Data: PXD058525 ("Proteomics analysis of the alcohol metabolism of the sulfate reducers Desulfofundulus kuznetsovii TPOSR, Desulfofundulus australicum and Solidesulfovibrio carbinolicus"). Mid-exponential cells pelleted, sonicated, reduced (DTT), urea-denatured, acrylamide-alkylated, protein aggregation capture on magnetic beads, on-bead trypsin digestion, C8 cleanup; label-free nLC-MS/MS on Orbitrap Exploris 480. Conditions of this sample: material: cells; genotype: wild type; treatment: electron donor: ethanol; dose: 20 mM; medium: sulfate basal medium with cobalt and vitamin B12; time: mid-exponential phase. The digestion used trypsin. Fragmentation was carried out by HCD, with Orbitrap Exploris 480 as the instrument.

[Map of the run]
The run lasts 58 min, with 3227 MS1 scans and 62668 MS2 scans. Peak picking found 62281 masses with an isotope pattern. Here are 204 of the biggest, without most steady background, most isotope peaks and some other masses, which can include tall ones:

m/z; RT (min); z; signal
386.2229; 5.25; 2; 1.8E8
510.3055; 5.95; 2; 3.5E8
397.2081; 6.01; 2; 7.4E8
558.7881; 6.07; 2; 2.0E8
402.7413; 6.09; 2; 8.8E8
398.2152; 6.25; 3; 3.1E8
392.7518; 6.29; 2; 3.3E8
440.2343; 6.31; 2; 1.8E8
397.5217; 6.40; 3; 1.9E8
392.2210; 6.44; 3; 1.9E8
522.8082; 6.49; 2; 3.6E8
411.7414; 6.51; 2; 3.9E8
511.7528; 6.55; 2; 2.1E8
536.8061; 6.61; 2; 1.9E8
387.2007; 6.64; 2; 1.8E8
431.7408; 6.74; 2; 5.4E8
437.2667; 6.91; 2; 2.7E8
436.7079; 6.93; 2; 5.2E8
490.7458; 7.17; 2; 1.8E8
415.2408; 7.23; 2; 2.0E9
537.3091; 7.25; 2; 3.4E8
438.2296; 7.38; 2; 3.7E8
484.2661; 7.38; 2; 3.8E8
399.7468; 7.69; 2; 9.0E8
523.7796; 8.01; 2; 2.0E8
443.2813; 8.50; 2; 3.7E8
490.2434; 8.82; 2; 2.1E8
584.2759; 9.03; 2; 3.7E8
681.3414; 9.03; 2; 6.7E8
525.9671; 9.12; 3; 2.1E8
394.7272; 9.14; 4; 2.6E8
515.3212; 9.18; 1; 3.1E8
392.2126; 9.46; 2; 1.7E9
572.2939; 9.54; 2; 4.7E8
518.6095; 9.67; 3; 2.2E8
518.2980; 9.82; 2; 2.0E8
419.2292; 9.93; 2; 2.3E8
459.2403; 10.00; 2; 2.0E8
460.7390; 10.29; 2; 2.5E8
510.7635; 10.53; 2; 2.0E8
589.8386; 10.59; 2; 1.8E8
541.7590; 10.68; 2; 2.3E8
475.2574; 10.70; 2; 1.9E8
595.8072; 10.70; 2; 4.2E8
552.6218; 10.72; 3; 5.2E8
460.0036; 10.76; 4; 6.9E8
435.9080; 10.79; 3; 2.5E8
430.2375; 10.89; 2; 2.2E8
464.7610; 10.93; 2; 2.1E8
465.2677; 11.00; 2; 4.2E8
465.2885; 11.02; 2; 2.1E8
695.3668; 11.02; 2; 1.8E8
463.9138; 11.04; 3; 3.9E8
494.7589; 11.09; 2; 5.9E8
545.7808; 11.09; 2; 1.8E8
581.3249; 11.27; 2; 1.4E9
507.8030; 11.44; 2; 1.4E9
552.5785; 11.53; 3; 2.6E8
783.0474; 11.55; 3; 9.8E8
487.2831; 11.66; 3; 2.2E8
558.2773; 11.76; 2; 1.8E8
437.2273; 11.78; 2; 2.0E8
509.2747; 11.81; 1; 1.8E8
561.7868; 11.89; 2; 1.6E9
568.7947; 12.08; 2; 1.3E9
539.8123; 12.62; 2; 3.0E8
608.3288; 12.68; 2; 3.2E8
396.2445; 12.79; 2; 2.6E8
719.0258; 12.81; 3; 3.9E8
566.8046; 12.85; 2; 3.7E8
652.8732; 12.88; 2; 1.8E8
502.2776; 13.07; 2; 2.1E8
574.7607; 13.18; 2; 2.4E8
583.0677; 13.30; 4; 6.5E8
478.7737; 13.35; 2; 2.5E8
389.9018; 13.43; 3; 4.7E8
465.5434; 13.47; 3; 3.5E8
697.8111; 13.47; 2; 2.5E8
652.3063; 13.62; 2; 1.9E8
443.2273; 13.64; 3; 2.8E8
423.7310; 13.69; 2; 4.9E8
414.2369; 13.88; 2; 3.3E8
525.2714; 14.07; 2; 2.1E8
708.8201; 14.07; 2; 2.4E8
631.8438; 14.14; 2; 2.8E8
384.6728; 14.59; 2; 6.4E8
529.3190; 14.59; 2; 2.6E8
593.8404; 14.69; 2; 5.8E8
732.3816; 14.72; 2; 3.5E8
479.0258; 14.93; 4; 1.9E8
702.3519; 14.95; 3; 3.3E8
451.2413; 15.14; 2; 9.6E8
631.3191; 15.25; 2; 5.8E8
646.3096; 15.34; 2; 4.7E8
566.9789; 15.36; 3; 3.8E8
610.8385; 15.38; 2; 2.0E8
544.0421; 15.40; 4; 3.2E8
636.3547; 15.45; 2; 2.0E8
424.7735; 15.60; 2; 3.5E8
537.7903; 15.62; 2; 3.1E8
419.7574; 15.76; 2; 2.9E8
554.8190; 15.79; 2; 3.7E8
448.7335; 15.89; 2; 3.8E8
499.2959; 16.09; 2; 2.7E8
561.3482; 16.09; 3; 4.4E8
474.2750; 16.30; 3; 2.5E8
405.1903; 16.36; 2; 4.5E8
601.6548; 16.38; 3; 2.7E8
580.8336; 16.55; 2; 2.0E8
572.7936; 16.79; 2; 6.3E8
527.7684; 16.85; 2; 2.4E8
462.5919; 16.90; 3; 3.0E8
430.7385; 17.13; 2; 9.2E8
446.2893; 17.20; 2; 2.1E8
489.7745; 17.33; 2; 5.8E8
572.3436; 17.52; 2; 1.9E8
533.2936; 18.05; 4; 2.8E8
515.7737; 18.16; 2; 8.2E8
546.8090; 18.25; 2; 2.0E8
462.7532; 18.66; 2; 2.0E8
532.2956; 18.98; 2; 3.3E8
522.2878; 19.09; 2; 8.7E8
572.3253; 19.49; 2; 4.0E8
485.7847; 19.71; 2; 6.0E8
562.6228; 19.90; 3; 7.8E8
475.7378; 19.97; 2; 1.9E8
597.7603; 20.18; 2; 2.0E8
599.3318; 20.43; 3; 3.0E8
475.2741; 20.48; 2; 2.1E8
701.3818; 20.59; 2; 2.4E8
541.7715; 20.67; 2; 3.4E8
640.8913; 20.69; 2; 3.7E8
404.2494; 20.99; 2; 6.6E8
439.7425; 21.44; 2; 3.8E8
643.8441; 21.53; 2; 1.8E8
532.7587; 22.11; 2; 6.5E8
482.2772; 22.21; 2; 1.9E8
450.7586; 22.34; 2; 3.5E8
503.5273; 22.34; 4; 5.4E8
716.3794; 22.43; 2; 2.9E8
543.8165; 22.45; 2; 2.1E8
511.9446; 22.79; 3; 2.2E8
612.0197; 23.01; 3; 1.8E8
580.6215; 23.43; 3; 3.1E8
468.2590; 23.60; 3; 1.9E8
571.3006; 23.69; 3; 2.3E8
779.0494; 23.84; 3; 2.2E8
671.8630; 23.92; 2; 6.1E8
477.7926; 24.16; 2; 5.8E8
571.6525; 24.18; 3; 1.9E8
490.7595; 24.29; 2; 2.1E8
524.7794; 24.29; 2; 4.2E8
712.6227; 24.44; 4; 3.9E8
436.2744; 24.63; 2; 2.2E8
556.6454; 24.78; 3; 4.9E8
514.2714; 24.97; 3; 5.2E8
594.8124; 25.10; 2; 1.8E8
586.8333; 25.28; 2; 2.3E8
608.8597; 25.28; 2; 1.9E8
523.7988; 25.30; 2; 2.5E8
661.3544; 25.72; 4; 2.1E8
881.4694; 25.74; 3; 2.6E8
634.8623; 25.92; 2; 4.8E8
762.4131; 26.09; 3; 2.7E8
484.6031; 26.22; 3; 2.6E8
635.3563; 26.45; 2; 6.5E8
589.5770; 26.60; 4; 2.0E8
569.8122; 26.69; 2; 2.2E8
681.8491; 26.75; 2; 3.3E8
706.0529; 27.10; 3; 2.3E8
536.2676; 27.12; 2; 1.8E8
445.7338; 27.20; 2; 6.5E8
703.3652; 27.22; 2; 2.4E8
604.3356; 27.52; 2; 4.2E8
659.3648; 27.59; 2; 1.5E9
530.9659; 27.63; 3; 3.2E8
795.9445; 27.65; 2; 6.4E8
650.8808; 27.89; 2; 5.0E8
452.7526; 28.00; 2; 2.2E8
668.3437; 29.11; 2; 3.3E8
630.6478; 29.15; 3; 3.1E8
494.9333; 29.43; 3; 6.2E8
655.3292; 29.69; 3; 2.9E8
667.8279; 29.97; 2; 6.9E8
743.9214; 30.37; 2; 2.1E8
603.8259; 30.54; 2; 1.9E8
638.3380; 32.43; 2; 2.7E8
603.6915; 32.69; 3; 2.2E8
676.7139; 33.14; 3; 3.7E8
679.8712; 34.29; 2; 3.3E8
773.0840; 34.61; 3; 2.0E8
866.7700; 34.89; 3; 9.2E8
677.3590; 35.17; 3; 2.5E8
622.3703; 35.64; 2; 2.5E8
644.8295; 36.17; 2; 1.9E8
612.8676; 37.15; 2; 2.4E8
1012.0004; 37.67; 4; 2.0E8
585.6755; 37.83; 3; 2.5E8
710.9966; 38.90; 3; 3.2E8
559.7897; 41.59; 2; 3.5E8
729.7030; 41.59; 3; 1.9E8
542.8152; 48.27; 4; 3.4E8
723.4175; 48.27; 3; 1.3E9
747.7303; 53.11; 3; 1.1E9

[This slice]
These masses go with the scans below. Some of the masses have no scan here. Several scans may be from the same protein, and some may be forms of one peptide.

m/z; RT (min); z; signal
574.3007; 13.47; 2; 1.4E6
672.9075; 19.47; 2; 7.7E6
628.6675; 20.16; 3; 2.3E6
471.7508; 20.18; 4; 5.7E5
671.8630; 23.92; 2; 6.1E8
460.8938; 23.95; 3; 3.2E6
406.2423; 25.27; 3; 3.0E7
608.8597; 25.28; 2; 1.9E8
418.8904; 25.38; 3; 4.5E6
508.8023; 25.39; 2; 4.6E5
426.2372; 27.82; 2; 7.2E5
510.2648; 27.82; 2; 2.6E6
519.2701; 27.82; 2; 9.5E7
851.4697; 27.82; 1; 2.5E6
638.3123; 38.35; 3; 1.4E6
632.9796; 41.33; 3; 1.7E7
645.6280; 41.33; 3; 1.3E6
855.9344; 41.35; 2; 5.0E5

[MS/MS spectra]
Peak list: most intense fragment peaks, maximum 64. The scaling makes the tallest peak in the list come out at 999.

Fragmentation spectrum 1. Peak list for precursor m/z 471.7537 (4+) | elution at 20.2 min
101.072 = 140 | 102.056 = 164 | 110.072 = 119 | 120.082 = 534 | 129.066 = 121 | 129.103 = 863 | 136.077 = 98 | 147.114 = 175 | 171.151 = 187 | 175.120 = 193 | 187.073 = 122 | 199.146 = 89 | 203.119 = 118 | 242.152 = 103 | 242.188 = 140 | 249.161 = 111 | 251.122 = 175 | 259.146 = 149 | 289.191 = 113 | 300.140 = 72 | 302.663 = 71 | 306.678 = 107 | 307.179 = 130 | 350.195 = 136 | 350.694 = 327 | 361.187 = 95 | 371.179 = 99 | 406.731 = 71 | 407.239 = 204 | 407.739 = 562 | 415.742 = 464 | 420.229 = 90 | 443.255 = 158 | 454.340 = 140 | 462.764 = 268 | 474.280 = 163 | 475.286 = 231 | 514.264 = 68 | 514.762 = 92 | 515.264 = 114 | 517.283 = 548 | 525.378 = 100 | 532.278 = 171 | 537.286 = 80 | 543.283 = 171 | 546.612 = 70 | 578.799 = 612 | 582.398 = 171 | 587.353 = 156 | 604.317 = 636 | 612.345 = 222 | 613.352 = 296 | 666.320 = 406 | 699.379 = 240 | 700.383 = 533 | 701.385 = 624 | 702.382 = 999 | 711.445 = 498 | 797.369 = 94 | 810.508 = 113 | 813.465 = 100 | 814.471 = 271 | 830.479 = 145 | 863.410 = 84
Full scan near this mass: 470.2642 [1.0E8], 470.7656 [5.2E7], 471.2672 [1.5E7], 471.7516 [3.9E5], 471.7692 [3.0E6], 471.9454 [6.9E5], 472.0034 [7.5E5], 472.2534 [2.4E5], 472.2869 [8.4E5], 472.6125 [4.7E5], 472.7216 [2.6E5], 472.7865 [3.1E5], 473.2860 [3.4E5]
Labelled peaks: 129.10 -> y1-H2O | 578.80 -> y10++ | 120.08 -> Imm-F | 171.15 -> a2 | 147.11 -> y1 | 532.28 -> b5 | 543.28 -> y9++ | 102.06 -> Imm-E | 242.19 -> a3 | 110.07 -> Imm-H | 515.26 -> y8++ M+1 | 514.76 -> y8++ | 199.15 -> b2 | 514.26 -> b5-H2O
Best hit: VVAFDPVAGPNTREHFK (90%)
Probably co-isolated: KLVIAGEVSPMAAK/3 at m/z 471.95, with 420.23 -> y4 | 454.34 -> b4 | 517.28 -> y5 | 525.38 -> b5 | 582.40 -> b6 | 604.32 -> y6 | 711.45 -> b7 | 810.51 -> b8

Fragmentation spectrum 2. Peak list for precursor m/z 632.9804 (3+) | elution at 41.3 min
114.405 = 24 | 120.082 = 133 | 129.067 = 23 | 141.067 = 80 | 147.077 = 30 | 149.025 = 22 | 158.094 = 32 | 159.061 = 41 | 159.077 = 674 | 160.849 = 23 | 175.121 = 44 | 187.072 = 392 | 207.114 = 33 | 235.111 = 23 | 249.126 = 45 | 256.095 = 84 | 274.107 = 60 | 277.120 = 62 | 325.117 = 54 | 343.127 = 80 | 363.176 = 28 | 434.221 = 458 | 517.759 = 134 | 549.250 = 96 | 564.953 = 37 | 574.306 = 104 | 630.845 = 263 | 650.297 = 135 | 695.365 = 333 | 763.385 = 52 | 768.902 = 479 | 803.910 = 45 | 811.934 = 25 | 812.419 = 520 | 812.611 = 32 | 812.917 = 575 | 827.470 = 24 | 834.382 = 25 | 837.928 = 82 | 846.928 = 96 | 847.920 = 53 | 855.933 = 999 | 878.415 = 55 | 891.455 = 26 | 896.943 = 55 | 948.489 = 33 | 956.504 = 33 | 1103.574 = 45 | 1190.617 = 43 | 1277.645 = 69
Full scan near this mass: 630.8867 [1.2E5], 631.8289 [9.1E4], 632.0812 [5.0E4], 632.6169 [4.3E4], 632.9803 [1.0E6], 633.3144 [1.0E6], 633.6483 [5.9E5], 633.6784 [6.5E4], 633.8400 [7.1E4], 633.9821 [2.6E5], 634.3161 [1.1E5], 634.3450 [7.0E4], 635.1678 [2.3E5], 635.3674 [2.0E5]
Labelled peaks: 855.93 -> y15++ | 159.08 -> a2 | 812.92 -> y14++ M+1 | 812.42 -> y14++ | 768.90 -> y13++ | 434.22 -> y4 | 187.07 -> b2 | 695.37 -> y12++ | 630.85 -> y11++ | 650.30 -> y6 | 517.76 -> y9++ | 120.08 -> Imm-F | 574.31 -> y10++ | 549.25 -> y5 | 846.93 -> y15-H2O++ | 256.10 -> b3-H2O | 343.13 -> b4-H2O | 277.12 -> int FE | 274.11 -> b3 | 878.42 -> y8 | 763.39 -> y7 | 803.91 -> y14-NH3++ | 249.13 -> int FE-CO | 175.12 -> y1 | 207.11 -> int SF-CO | 158.09 -> y1-NH3 | 891.46 -> y16++ | 235.11 -> int SF | 129.07 -> int AG
Best hit: DASSFELIRDLTDAGMR (99%)

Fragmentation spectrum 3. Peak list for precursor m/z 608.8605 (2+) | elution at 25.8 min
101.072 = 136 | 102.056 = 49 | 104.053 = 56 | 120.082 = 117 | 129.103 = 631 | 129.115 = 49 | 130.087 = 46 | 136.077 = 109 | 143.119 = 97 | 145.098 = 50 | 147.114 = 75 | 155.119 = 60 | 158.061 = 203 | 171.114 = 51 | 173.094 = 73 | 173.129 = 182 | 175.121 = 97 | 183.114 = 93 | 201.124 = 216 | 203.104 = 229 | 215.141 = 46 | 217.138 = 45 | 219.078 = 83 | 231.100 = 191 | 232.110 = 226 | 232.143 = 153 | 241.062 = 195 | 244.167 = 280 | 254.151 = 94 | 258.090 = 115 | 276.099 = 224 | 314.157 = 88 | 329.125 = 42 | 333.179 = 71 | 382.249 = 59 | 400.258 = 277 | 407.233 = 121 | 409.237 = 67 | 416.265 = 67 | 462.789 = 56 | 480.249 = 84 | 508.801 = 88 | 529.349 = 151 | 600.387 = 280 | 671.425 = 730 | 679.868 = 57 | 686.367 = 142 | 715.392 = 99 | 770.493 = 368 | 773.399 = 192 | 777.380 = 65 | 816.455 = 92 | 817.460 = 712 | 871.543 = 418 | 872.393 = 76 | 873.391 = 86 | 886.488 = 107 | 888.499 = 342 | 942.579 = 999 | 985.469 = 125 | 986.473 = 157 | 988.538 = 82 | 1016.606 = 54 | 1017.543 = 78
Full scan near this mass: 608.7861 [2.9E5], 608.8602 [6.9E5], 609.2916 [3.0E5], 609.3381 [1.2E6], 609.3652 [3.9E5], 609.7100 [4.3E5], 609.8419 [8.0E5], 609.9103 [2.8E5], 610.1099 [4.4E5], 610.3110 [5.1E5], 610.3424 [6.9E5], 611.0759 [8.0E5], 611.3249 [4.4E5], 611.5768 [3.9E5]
Labelled peaks: 817.46 -> y7 | 888.50 -> y8 | 400.26 -> b4 | 201.12 -> b2 | 173.13 -> a2 | 232.14 -> y2 | 120.08 -> Imm-F | 175.12 -> y1 | 183.11 -> b2-H2O | 508.80 -> y9++ | 409.24 -> y7++ | 382.25 -> b4-H2O | 1016.61 -> y9 | 129.12 -> Imm-R
Best hit: SLKAPLIFDGR (99%)

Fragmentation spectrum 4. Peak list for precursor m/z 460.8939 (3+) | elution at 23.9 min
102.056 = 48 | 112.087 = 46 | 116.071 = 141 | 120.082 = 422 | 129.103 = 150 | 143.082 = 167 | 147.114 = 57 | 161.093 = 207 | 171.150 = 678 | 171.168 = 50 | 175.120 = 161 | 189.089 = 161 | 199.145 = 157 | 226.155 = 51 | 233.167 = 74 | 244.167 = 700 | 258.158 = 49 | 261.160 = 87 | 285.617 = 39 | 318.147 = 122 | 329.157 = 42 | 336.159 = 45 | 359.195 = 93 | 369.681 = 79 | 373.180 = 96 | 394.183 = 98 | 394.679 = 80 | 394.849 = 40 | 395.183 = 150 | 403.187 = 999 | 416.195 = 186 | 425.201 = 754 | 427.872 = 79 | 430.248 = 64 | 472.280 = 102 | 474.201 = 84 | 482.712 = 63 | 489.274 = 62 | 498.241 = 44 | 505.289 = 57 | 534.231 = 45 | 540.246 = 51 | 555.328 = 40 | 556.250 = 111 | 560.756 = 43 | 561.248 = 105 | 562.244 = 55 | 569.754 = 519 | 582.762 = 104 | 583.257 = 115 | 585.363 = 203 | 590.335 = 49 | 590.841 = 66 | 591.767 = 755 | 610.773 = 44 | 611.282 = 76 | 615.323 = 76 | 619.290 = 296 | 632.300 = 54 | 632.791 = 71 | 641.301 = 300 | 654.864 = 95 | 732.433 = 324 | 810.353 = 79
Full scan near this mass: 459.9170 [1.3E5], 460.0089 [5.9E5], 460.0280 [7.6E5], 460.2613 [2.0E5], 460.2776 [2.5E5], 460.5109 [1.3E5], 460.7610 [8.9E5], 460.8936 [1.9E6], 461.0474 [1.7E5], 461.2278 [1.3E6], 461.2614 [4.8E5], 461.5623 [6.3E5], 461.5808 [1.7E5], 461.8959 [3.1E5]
Labelled peaks: 591.77 -> y11++ | 171.15 -> a2 | 120.08 -> Imm-F | 641.30 -> y12++ | 175.12 -> y1 | 199.15 -> b2 | 583.26 -> y11-NH3++ | 556.25 -> y10++ | 582.76 -> y11-H2O++ | 373.18 -> y3-NH3 | 474.20 -> y9-NH3++ | 427.87 -> y12+++ | 615.32 -> y6 | 632.79 -> y12-NH3++ | 482.71 -> y9++ | 632.30 -> y12-H2O++ | 258.16 -> y2-H2O | 112.09 -> Imm-R-NH3 | 394.85 -> y11+++
Best hit: VVAFDPVAGPNTR, carrying a calcium ion in place of two protons (+37.947 Da) at an undetermined site (90%)

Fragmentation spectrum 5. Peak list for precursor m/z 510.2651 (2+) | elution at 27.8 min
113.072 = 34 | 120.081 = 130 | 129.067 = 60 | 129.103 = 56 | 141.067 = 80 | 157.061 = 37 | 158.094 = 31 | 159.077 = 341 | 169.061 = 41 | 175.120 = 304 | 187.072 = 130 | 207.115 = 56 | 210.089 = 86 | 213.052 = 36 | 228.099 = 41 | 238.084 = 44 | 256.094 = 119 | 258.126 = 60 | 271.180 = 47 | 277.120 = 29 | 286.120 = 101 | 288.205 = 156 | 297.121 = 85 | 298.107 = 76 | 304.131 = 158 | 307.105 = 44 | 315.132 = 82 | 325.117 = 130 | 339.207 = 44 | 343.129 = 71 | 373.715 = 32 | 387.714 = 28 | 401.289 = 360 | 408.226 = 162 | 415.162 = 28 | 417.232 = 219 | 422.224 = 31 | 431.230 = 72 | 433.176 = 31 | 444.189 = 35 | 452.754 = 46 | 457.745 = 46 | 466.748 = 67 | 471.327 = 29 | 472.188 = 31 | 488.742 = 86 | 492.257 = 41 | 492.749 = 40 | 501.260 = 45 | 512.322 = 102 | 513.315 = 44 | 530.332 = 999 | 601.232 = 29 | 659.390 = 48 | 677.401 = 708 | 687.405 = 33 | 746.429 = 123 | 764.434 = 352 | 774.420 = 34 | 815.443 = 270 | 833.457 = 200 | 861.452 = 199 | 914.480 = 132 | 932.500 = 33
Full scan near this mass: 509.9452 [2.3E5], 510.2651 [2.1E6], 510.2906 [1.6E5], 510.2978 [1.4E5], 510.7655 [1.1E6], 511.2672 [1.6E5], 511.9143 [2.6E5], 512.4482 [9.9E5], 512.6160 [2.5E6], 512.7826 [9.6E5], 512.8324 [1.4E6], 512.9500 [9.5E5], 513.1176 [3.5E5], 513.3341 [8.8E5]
Against scan 2, this peptide measures about 877.40 Da lighter. The peaks in common include that scan's b2 and y1. Shifted by that mass, divided by the ion's charge: that scan's y15++ to 417.23 (y7++ here), y16++ to 452.75 (y8++ here).
Labelled peaks: 530.33 -> y4 | 677.40 -> y5 | 401.29 -> y3 | 764.43 -> y6 | 159.08 -> a2 | 175.12 -> y1 | 815.44 -> y7-H2O | 417.23 -> y7++ | 833.46 -> y7 | 408.23 -> y7-H2O++ | 304.13 -> int S[Dehydrated]SF | 288.21 -> y2 | 325.12 -> b4-H2O | 120.08 -> Imm-F | 187.07 -> b2 | 746.43 -> y6-H2O | 256.09 -> b3 | 512.32 -> y4-H2O | 286.12 -> int S[Dehydrated]SF-H2O | 315.13 -> a4 | 141.07 -> int AS[Dehydrated] | 343.13 -> b4 | 129.07 -> int S[Dehydrated]S-CO | 659.39 -> y5-H2O | 271.18 -> y2-NH3 | 452.75 -> y8++ | 501.26 -> parent-H2O++ | 339.21 -> y5++ | 238.08 -> b3-H2O | 169.06 -> b2-H2O | 228.10 -> a3 | 157.06 -> int S[Dehydrated]S | 113.07 -> int AS[Dehydrated]-CO | 373.72 -> y6-H2O++ | 158.09 -> y1-NH3 | 472.19 -> b5-H2O | 433.18 -> int S[Dehydrated]SFE | 601.23 -> b6-H2O | 277.12 -> int FE
Best hit: DAS[Dehydrated]SFELIR (80%); else DASS[Dehydrated]FELIR (5%)
Localization is not certain.

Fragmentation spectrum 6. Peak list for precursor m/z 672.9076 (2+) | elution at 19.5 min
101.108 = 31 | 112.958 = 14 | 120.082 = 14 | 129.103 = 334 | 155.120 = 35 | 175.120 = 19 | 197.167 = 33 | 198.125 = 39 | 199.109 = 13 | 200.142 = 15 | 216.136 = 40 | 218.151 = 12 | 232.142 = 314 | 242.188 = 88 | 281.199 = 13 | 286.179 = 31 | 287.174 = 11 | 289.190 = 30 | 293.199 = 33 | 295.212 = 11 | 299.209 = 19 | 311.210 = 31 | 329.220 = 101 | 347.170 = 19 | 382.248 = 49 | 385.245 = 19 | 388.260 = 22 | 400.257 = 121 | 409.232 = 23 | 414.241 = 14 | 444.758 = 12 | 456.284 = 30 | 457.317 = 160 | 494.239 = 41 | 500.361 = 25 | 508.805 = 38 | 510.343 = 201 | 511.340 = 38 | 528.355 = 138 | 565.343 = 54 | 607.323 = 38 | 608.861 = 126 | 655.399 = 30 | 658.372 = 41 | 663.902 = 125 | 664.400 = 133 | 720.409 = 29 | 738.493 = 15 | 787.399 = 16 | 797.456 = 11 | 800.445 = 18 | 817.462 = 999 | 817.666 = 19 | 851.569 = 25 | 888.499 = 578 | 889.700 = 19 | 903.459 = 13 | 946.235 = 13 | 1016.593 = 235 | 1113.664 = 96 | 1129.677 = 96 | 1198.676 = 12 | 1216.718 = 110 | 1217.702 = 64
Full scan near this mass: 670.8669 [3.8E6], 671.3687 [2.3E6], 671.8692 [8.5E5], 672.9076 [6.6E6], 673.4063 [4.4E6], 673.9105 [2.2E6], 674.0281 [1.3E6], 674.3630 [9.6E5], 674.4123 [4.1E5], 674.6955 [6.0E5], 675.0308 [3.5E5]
Compared with scan 3, the neutral mass is about 128.09 Da heavier. Recurring here: that scan's y1, y2, y7, y7++, y8, y9 and y9++. Shifted by that mass: scan 3's b2 to 329.22 (b3 here), b4 to 528.36 (b5 here).
Labelled peaks: 817.46 -> y7 | 888.50 -> y8 | 232.14 -> y2 | 1016.59 -> y9 | 510.34 -> b5-H2O | 457.32 -> b4 | 528.36 -> b5 | 664.40 -> parent-NH3++ | 608.86 -> y11++ | 663.90 -> parent-H2O++ | 400.26 -> int SLKA | 1216.72 -> y11 | 329.22 -> b3 | 1129.68 -> y10 | 1113.66 -> b10 | 242.19 -> int LK | 565.34 -> y10++ | 494.24 -> y4 | 216.14 -> b2 | 198.13 -> b2-H2O | 607.32 -> y5 | 508.81 -> y9++ | 311.21 -> b3-H2O | 101.11 -> a1 | 720.41 -> y6 | 851.57 -> b8 | 500.36 -> a5 | 409.23 -> y7++ | 175.12 -> y1 | 347.17 -> y3 | 800.45 -> y7-NH3 | 200.14 -> int KA | 738.49 -> b7 | 120.08 -> Imm-F | 199.11 -> b2-NH3 | 444.76 -> y8++
Best hit: KSLKAPLIFDGR (99%)

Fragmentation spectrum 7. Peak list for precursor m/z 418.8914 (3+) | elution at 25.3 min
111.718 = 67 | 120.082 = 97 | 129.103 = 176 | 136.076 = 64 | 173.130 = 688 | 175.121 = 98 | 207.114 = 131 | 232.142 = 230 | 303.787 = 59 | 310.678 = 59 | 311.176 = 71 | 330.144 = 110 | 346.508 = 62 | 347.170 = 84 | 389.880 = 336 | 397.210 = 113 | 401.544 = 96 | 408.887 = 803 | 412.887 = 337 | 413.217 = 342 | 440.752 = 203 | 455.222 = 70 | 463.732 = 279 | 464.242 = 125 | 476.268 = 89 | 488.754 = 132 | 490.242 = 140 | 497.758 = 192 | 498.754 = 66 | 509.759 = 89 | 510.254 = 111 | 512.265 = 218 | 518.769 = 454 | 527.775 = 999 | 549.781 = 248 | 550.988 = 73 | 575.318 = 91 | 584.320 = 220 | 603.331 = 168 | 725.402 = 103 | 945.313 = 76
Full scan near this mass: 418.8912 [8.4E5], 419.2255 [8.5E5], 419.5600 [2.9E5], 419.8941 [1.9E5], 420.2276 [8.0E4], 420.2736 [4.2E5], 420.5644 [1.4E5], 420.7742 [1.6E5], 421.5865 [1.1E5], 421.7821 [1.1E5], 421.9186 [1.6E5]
Compared with scan 3, the neutral mass is about 37.95 Da heavier. Recurring here: scan 3's y1 and y2. Moved by the same mass, divided by the ion's charge: that scan's y9++ to 527.78.
Labelled peaks: 527.78 -> y9++ | 173.13 -> a2 | 518.77 -> y9-H2O++ | 413.22 -> parent-NH3+++ | 412.89 -> parent-H2O+++ | 389.88 -> y10+++ | 463.73 -> y8++ | 232.14 -> y2 | 584.32 -> y10++ | 512.27 -> b9++ | 175.12 -> y1 | 120.08 -> Imm-F | 575.32 -> y10-H2O++ | 455.22 -> y8-NH3++
Best hit: SLKAPLIFDGR + a calcium ion in place of two protons (+37.947 Da) (site open) (90%)

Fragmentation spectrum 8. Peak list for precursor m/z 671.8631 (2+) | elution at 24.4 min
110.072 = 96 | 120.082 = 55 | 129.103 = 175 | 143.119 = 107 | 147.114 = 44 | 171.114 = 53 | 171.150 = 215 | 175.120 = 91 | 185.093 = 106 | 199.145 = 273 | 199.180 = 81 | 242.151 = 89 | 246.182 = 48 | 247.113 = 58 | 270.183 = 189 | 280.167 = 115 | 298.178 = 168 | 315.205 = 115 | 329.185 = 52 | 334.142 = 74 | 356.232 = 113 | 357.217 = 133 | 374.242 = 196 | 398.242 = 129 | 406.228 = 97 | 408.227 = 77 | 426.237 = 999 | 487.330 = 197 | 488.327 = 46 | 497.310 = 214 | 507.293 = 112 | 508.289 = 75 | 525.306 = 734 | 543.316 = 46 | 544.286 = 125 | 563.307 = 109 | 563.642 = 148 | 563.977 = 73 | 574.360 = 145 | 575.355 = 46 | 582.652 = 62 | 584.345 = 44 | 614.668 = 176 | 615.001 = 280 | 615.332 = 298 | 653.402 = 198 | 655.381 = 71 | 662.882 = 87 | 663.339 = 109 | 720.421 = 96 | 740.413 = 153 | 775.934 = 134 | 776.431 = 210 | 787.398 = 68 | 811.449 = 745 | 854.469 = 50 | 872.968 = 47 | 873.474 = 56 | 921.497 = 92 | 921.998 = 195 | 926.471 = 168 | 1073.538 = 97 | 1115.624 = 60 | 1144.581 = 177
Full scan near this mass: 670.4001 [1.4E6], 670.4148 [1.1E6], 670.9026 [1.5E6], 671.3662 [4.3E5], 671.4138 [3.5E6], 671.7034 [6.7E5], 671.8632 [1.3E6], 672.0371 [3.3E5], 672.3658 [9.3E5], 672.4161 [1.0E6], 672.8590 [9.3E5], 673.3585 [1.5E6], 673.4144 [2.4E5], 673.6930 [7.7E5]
Relative to scan 4, the neutral mass is about 37.95 Da lighter. Recurring here: scan 4's b2, y1 and y6.
Labelled peaks: 811.45 -> y8 | 615.33 -> y6 | 199.15 -> b2 | 171.15 -> a2 | 270.18 -> b3 | 1144.58 -> y11 | 926.47 -> y9 | 544.29 -> y5 | 663.34 -> parent-NH3++ | 1073.54 -> y10 | 406.23 -> y8++ | 175.12 -> y1 | 334.14 -> int AFD | 120.08 -> Imm-F
Best hit: VVAFDPVAGPNTR (99%)

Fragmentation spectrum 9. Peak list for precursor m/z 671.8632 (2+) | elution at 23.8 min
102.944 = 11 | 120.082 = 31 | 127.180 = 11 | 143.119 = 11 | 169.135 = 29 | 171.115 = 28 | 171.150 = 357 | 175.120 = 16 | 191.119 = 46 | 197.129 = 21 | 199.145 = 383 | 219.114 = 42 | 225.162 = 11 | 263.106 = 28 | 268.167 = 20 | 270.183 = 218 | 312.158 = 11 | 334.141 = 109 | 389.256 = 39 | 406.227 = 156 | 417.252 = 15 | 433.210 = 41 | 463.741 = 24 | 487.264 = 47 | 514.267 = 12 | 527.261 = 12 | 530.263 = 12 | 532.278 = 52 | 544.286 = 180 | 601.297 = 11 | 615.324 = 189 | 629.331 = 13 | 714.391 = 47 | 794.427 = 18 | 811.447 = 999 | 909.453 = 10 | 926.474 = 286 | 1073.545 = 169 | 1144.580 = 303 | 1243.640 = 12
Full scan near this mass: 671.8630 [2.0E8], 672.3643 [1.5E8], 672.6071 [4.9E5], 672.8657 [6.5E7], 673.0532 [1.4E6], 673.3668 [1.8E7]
The same precursor as scan 8. Recurring here: scan 8's y1, y5, y6, y8, y8++, y9, y10 and y11.
Labelled peaks: 811.45 -> y8 | 199.15 -> b2 | 171.15 -> a2 | 1144.58 -> y11 | 926.47 -> y9 | 270.18 -> b3 | 615.32 -> y6 | 544.29 -> y5 | 1073.55 -> y10 | 406.23 -> y8++ | 334.14 -> int AFD | 532.28 -> b5 | 714.39 -> y7 | 487.26 -> y4 | 191.12 -> int AF-CO | 219.11 -> int AF | 433.21 -> int VAFD | 389.26 -> a4 | 120.08 -> Imm-F | 169.14 -> int PV-CO | 263.11 -> int FD | 171.12 -> int VA | 463.74 -> y9++ | 197.13 -> int PV | 268.17 -> int PVA | 794.43 -> y8-NH3 | 175.12 -> y1 | 417.25 -> b4 | 629.33 -> b6 | 514.27 -> b5-H2O | 527.26 -> y5-NH3 | 1243.64 -> y12 | 143.12 -> int VA-CO | 312.16 -> int DPV | 909.45 -> y9-NH3
Best hit: VVAFDPVAGPNTR (99%)

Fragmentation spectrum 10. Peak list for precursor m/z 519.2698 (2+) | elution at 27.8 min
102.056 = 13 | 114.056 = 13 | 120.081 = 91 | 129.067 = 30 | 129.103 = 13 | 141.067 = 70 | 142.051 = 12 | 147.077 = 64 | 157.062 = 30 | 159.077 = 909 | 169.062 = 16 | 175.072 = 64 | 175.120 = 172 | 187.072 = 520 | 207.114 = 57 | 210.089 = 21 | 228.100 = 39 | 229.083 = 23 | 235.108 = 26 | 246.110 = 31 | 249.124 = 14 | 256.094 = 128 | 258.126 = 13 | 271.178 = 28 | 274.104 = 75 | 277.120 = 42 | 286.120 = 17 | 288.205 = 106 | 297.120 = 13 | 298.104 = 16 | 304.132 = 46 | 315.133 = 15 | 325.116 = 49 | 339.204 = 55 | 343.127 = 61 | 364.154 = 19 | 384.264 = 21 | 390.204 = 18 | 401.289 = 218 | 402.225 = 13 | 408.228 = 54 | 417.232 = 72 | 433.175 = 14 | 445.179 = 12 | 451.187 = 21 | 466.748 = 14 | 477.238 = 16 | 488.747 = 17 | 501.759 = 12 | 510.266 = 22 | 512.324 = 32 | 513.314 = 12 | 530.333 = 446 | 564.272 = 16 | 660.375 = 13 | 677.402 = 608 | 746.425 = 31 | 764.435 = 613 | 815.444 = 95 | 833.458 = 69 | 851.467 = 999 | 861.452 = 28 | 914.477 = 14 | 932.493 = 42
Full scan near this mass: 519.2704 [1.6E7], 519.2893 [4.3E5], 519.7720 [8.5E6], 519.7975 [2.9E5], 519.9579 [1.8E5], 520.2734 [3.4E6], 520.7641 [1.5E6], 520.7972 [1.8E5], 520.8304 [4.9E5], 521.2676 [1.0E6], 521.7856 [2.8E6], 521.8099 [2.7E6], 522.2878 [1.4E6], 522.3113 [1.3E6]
Relative to scan 2, the neutral mass is about 859.39 Da lighter. The peaks in common include that scan's b2, b3 and y1. Shifted by that mass, divided by the ion's charge: scan 2's y13++ to 339.20 (y5++ here).
Labelled peaks: 851.47 -> y7 | 159.08 -> a2 | 764.44 -> y6 | 677.40 -> y5 | 187.07 -> b2 | 530.33 -> y4 | 401.29 -> y3 | 175.12 -> y1 | 256.09 -> b3-H2O | 288.21 -> y2 | 120.08 -> Imm-F | 274.10 -> b3 | 417.23 -> y7-H2O++ | 833.46 -> y7-H2O | 147.08 -> int SS-CO | 175.07 -> int SS | 343.13 -> b4-H2O | 207.11 -> int SF-CO | 339.20 -> y5++ | 277.12 -> int FE | 512.32 -> y4-H2O | 746.43 -> y6-H2O | 246.11 -> a3 | 157.06 -> int SS-H2O | 271.18 -> y2-NH3 | 235.11 -> int SF | 510.27 -> parent-H2O++ | 451.19 -> int SSFE | 384.26 -> y3-NH3 | 364.15 -> int SFE | 390.20 -> int FEL | 477.24 -> int SFEL | 169.06 -> b2-H2O | 249.12 -> int FE-CO | 102.06 -> Imm-E | 660.38 -> y5-NH3
Best hit: DASSFELIR (99%)

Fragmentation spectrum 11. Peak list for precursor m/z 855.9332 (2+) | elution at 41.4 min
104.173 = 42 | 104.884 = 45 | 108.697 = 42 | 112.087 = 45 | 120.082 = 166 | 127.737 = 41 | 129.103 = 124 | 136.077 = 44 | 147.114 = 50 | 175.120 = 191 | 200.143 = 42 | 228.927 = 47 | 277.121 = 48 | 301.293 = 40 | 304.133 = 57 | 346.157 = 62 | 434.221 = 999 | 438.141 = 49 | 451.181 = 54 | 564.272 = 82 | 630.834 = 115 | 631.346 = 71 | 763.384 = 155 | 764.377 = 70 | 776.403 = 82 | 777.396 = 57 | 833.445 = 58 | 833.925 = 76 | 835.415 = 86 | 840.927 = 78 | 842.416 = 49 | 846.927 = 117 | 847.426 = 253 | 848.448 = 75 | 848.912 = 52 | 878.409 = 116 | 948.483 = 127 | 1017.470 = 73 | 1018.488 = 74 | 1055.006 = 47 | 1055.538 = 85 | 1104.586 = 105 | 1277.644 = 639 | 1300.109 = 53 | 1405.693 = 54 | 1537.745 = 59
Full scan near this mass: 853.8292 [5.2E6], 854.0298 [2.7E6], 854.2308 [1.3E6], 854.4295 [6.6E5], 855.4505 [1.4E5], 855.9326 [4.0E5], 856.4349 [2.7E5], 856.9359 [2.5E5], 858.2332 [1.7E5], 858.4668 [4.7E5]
Relative to scan 2, this peptide measures about 186.07 Da lighter. The two peak together, so the shorter may have broken off the longer in the ion source. Shared peaks include scan 2's y1, y4, y7, y8 and y11++.
Labelled peaks: 434.22 -> y4 | 1277.64 -> b11 | 847.43 -> parent-NH3++ | 175.12 -> y1 | 120.08 -> Imm-F | 763.38 -> y7 | 948.48 -> b8 | 846.93 -> parent-H2O++ | 878.41 -> y8 | 630.83 -> y11++ | 564.27 -> b5 | 1017.47 -> y9-NH3 | 346.16 -> y3-NH3 | 833.45 -> b7 | 304.13 -> b3-H2O | 451.18 -> b4 | 1405.69 -> b13 | 277.12 -> int FE | 112.09 -> Imm-R-NH3
Best hit: SSFELIRDLTDAGMR (99%)

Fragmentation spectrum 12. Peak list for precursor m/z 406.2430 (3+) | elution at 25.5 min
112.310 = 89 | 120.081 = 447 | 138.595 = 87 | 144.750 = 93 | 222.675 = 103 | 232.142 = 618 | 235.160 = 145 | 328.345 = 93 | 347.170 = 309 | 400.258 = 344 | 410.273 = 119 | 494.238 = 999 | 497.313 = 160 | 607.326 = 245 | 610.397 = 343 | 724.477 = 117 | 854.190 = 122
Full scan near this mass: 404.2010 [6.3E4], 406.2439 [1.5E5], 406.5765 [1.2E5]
Against scan 6, this peptide measures about 128.09 Da lighter. The peaks in common include scan 6's y2, y3, y4 and y5. Shifted by that mass: that scan's b5 to 400.26 (b4 here), b7 to 610.40 (b6 here).
Labelled peaks: 494.24 -> y4 | 232.14 -> y2 | 120.08 -> Imm-F | 400.26 -> b4 | 610.40 -> b6 | 347.17 -> y3 | 607.33 -> y5 | 497.31 -> b5
Best hit: SLKAPLIFDGR (99%)

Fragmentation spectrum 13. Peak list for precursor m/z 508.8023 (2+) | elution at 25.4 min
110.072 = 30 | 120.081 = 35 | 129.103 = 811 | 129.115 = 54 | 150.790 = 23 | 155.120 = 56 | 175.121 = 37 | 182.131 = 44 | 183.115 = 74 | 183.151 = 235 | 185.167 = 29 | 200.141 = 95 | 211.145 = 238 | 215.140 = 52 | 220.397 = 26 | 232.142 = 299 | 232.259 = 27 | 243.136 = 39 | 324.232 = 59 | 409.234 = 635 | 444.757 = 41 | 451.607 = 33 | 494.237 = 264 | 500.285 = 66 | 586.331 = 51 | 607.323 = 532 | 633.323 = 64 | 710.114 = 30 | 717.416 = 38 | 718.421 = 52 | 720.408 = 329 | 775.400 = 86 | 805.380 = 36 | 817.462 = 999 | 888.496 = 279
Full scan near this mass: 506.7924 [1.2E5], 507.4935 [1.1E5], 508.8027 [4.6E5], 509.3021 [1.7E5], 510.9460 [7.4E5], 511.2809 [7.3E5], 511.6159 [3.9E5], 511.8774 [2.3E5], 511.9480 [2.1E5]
Against scan 3, this peptide measures about 200.12 Da lighter. The peaks in common include scan 3's y1, y2, y7, y7++ and y8. Moved by the same mass: that scan's b4 to 200.14 (b2 here).
Labelled peaks: 817.46 -> y7 | 409.23 -> y7++ | 607.32 -> y5 | 720.41 -> y6 | 232.14 -> y2 | 888.50 -> y8 | 494.24 -> y4 | 211.15 -> int PL | 183.15 -> int PL-CO | 200.14 -> b2 | 183.12 -> b2-NH3 | 500.29 -> parent-NH3++ | 324.23 -> int PLI | 129.12 -> Imm-R | 586.33 -> int PLIFD | 182.13 -> b2-H2O | 444.76 -> y8++ | 175.12 -> y1 | 120.08 -> Imm-F
Best hit: KAPLIFDGR (99%)

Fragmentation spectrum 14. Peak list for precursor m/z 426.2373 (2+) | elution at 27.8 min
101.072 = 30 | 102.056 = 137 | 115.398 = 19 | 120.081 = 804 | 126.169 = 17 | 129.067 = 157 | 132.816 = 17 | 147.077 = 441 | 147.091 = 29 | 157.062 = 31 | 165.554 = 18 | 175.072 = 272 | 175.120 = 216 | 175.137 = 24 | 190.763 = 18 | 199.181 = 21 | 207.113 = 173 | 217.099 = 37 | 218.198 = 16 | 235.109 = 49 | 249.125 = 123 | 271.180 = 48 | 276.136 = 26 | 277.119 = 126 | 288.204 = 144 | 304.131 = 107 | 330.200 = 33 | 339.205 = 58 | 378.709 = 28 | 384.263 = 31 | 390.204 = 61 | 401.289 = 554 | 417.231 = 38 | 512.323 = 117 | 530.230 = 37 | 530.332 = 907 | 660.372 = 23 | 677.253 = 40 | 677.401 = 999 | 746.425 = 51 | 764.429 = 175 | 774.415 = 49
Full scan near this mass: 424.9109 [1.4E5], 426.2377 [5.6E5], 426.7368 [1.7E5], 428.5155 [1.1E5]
Relative to scan 10, this peptide measures about 186.07 Da lighter. The two peak together, so the shorter may have broken off the longer in the ion source. Recurring here: scan 10's y1, y2, y3, y4, y5, y5++ and y6.
Labelled peaks: 677.40 -> y5 | 530.33 -> y4 | 120.08 -> Imm-F | 401.29 -> y3 | 147.08 -> a2 | 175.07 -> b2 | 175.12 -> y1 | 764.43 -> y6 | 207.11 -> int SF-CO | 288.20 -> y2 | 102.06 -> Imm-E | 277.12 -> int FE | 249.13 -> int FE-CO | 512.32 -> y4-H2O | 304.13 -> b3-H2O | 390.20 -> int FEL | 339.21 -> y5++ | 746.43 -> y6-H2O | 235.11 -> int SF | 271.18 -> y2-NH3 | 417.23 -> parent-H2O++ | 217.10 -> int SF-H2O | 330.20 -> y5-H2O++ | 157.06 -> b2-H2O | 384.26 -> y3-NH3 | 660.37 -> y5-NH3
Best hit: SSFELIR (99%)

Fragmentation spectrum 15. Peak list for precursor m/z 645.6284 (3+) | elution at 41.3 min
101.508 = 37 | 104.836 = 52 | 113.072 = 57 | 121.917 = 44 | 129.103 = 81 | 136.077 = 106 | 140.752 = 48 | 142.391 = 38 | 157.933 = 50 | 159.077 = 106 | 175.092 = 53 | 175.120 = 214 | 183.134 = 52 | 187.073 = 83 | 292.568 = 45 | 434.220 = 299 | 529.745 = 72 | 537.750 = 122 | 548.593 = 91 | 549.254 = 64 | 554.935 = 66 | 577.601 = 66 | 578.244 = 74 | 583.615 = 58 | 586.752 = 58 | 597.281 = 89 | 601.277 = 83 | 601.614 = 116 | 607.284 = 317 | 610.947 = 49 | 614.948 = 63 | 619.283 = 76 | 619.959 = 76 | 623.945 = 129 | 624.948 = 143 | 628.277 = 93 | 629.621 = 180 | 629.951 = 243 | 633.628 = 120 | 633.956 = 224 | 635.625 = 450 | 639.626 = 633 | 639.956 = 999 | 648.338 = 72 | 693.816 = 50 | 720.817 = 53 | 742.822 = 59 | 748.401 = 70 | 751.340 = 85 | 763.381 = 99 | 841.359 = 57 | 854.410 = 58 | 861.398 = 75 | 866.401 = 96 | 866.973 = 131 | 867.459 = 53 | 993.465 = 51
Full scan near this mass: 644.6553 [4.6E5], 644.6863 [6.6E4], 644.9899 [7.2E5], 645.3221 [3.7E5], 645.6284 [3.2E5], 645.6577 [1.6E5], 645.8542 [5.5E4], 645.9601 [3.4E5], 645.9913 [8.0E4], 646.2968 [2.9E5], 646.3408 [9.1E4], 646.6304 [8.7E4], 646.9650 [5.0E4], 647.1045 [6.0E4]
Labelled peaks: 639.96 -> parent-NH3+++ | 639.63 -> parent-H2O+++ | 607.28 -> y16+++ | 434.22 -> y4 | 175.12 -> y1 | 159.08 -> a2 | 763.38 -> y7 | 866.40 -> y15-NH3++ | 751.34 -> b13++ | 187.07 -> b2 | 578.24 -> b10-NH3++ | 549.25 -> y5 | 742.82 -> b13-NH3++ | 586.75 -> b10++ | 693.82 -> b12++
Best hit: DASSFELIRDLTDAGMR with a calcium ion in place of two protons (+37.947 Da); the site is not settled (40%)

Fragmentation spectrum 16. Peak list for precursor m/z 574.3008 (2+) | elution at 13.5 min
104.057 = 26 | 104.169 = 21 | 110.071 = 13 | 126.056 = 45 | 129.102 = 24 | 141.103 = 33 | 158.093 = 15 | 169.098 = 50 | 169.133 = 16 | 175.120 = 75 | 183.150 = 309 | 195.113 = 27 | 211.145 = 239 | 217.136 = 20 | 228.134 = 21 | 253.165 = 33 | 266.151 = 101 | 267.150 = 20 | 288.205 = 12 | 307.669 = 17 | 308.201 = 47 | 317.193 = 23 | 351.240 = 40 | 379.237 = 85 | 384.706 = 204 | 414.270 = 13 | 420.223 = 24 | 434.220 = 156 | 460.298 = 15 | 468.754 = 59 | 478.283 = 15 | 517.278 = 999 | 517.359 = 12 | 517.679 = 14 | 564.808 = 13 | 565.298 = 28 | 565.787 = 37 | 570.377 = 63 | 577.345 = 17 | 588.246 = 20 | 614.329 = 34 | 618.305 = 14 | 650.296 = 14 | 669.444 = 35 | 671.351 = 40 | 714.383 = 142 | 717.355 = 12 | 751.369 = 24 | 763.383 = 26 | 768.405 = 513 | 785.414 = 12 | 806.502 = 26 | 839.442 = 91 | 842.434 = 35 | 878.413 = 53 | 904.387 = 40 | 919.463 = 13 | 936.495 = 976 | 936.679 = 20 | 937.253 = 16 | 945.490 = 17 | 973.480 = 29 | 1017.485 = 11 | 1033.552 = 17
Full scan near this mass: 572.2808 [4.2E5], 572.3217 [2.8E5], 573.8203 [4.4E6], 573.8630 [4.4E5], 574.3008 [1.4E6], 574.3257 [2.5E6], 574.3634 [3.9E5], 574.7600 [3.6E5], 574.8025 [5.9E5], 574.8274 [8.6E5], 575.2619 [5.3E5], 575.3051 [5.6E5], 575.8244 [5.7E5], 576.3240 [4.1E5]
Relative to scan 11, this peptide measures about 563.26 Da lighter. Shared peaks include scan 11's y1, y4, y7 and y8. Moved by the same mass: that scan's b11 to 714.38 (b6 here), b13 to 842.43 (b8 here).
Labelled peaks: 384.71 -> b7-NH3++ | 434.22 -> y4 | 714.38 -> b6 | 175.12 -> y1 | 878.41 -> y8 | 565.79 -> parent-NH3++ | 842.43 -> b8 | 253.17 -> b2-NH3 | 973.48 -> b9 | 565.30 -> parent-H2O++ | 763.38 -> y7 | 945.49 -> a9 | 158.09 -> y1-NH3 | 650.30 -> y6 | 785.41 -> b7 | 1017.49 -> y9-NH3
Best hit: IRDLTDAGMR (90%)

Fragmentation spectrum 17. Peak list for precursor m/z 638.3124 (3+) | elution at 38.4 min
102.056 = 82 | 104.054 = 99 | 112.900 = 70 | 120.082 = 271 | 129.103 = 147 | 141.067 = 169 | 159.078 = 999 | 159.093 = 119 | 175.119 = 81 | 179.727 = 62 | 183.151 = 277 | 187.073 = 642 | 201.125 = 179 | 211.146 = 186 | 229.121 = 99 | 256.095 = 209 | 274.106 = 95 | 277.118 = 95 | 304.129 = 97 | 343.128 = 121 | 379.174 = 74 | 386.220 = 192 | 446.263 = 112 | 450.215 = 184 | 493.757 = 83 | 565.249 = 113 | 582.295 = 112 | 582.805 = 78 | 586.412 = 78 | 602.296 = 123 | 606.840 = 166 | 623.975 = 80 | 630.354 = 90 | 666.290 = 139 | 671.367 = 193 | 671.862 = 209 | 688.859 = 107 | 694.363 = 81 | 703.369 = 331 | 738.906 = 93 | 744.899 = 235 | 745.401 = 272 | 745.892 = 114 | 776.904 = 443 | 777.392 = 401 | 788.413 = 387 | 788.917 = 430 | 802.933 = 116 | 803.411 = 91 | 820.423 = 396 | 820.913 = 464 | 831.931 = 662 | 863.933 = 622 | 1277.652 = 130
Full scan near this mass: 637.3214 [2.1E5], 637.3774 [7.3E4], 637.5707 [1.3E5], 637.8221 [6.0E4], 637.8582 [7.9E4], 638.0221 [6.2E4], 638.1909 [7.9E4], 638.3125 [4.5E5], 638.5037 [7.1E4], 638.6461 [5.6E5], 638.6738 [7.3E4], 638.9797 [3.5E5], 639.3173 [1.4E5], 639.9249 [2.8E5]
Against scan 2, this peptide measures about 16.00 Da heavier. The peaks in common include scan 2's b2, b3 and y1. Shifted by that mass, divided by the ion's charge: scan 2's y4 to 450.22, y5 to 565.25, y6 to 666.29, y10++ to 582.30, y12++ to 703.37.
Labelled peaks: 159.08 -> a2 | 831.93 -> y15-CH4SO++ | 187.07 -> b2 | 863.93 -> y15++ | 776.90 -> y13++ | 788.92 -> y14-CH4SO++ M+1 | 820.42 -> y14++ | 788.41 -> y14-CH4SO++ | 703.37 -> y12++ | 745.40 -> y13-CH4SO++ M+1 | 120.08 -> Imm-F | 744.90 -> y13-CH4SO++ | 671.86 -> y12-CH4SO++ M+1 | 256.10 -> b3-H2O | 671.37 -> y12-CH4SO++ | 386.22 -> y4-CH4SO | 450.22 -> y4 | 201.13 -> int DL-CO | 666.29 -> y6 | 602.30 -> y6-CH4SO | 343.13 -> b4-H2O | 565.25 -> y5 | 582.30 -> y10++ | 104.05 -> Imm-M | 229.12 -> int DL | 274.11 -> b3 | 277.12 -> int FE | 102.06 -> Imm-E | 694.36 -> y12-H2O++ | 175.12 -> y1 | 379.17 -> y3
Best hit: DASSFELIRDLTDAGM[Oxidation]R (99%)

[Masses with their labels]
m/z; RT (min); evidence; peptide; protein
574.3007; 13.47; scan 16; IRDLTDAGMR; UDP-glucose 6-dehydrogenase (A0A4P6I2H5)
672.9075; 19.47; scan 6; KSLKAPLIFDGR; UDP-glucose 6-dehydrogenase (A0A4P6I2H5)
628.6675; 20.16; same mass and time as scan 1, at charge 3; VVAFDPVAGPNTREHFK; UDP-glucose 6-dehydrogenase (A0A4P6I2H5)
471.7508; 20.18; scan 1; VVAFDPVAGPNTREHFK; UDP-glucose 6-dehydrogenase (A0A4P6I2H5)
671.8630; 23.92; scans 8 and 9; VVAFDPVAGPNTR; UDP-glucose 6-dehydrogenase (A0A4P6I2H5)
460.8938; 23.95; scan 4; VVAFDPVAGPNTR plus a calcium ion in place of two protons (+37.947 Da), site not determined; UDP-glucose 6-dehydrogenase (A0A4P6I2H5)
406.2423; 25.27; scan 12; SLKAPLIFDGR; UDP-glucose 6-dehydrogenase (A0A4P6I2H5)
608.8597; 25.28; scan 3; SLKAPLIFDGR; UDP-glucose 6-dehydrogenase (A0A4P6I2H5)
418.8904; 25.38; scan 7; SLKAPLIFDGR plus a calcium ion in place of two protons (+37.947 Da), site not determined; UDP-glucose 6-dehydrogenase (A0A4P6I2H5)
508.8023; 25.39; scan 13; KAPLIFDGR; UDP-glucose 6-dehydrogenase (A0A4P6I2H5)
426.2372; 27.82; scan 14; SSFELIR; UDP-glucose 6-dehydrogenase (A0A4P6I2H5)
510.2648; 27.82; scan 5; DAS[Dehydrated]SFELIR (site uncertain); UDP-glucose 6-dehydrogenase (A0A4P6I2H5)
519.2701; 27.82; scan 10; DASSFELIR; UDP-glucose 6-dehydrogenase (A0A4P6I2H5)
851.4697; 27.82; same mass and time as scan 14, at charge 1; SSFELIR; UDP-glucose 6-dehydrogenase (A0A4P6I2H5)
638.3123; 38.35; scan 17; DASSFELIRDLTDAGM[Oxidation]R; UDP-glucose 6-dehydrogenase (A0A4P6I2H5)
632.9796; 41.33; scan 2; DASSFELIRDLTDAGMR; UDP-glucose 6-dehydrogenase (A0A4P6I2H5)
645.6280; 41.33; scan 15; DASSFELIRDLTDAGMR with a calcium ion in place of two protons (+37.947 Da) (unlocalised) (only a guess); UDP-glucose 6-dehydrogenase (A0A4P6I2H5), if the peptide is right
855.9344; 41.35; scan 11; SSFELIRDLTDAGMR; UDP-glucose 6-dehydrogenase (A0A4P6I2H5)

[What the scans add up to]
- Scans 1, 2, 3, 4, 5, 6, 7, 8, 9, 10, 11, 12, 13, 14, 16 and 17: 10 peptides of UDP-glucose 6-dehydrogenase (C3Y92_12650, A0A4P6I2H5, Solidesulfovibrio carbinolicus). These scans cover residues 337-370 and 410-421 of its 446 residues. Scan 15 may belong here too.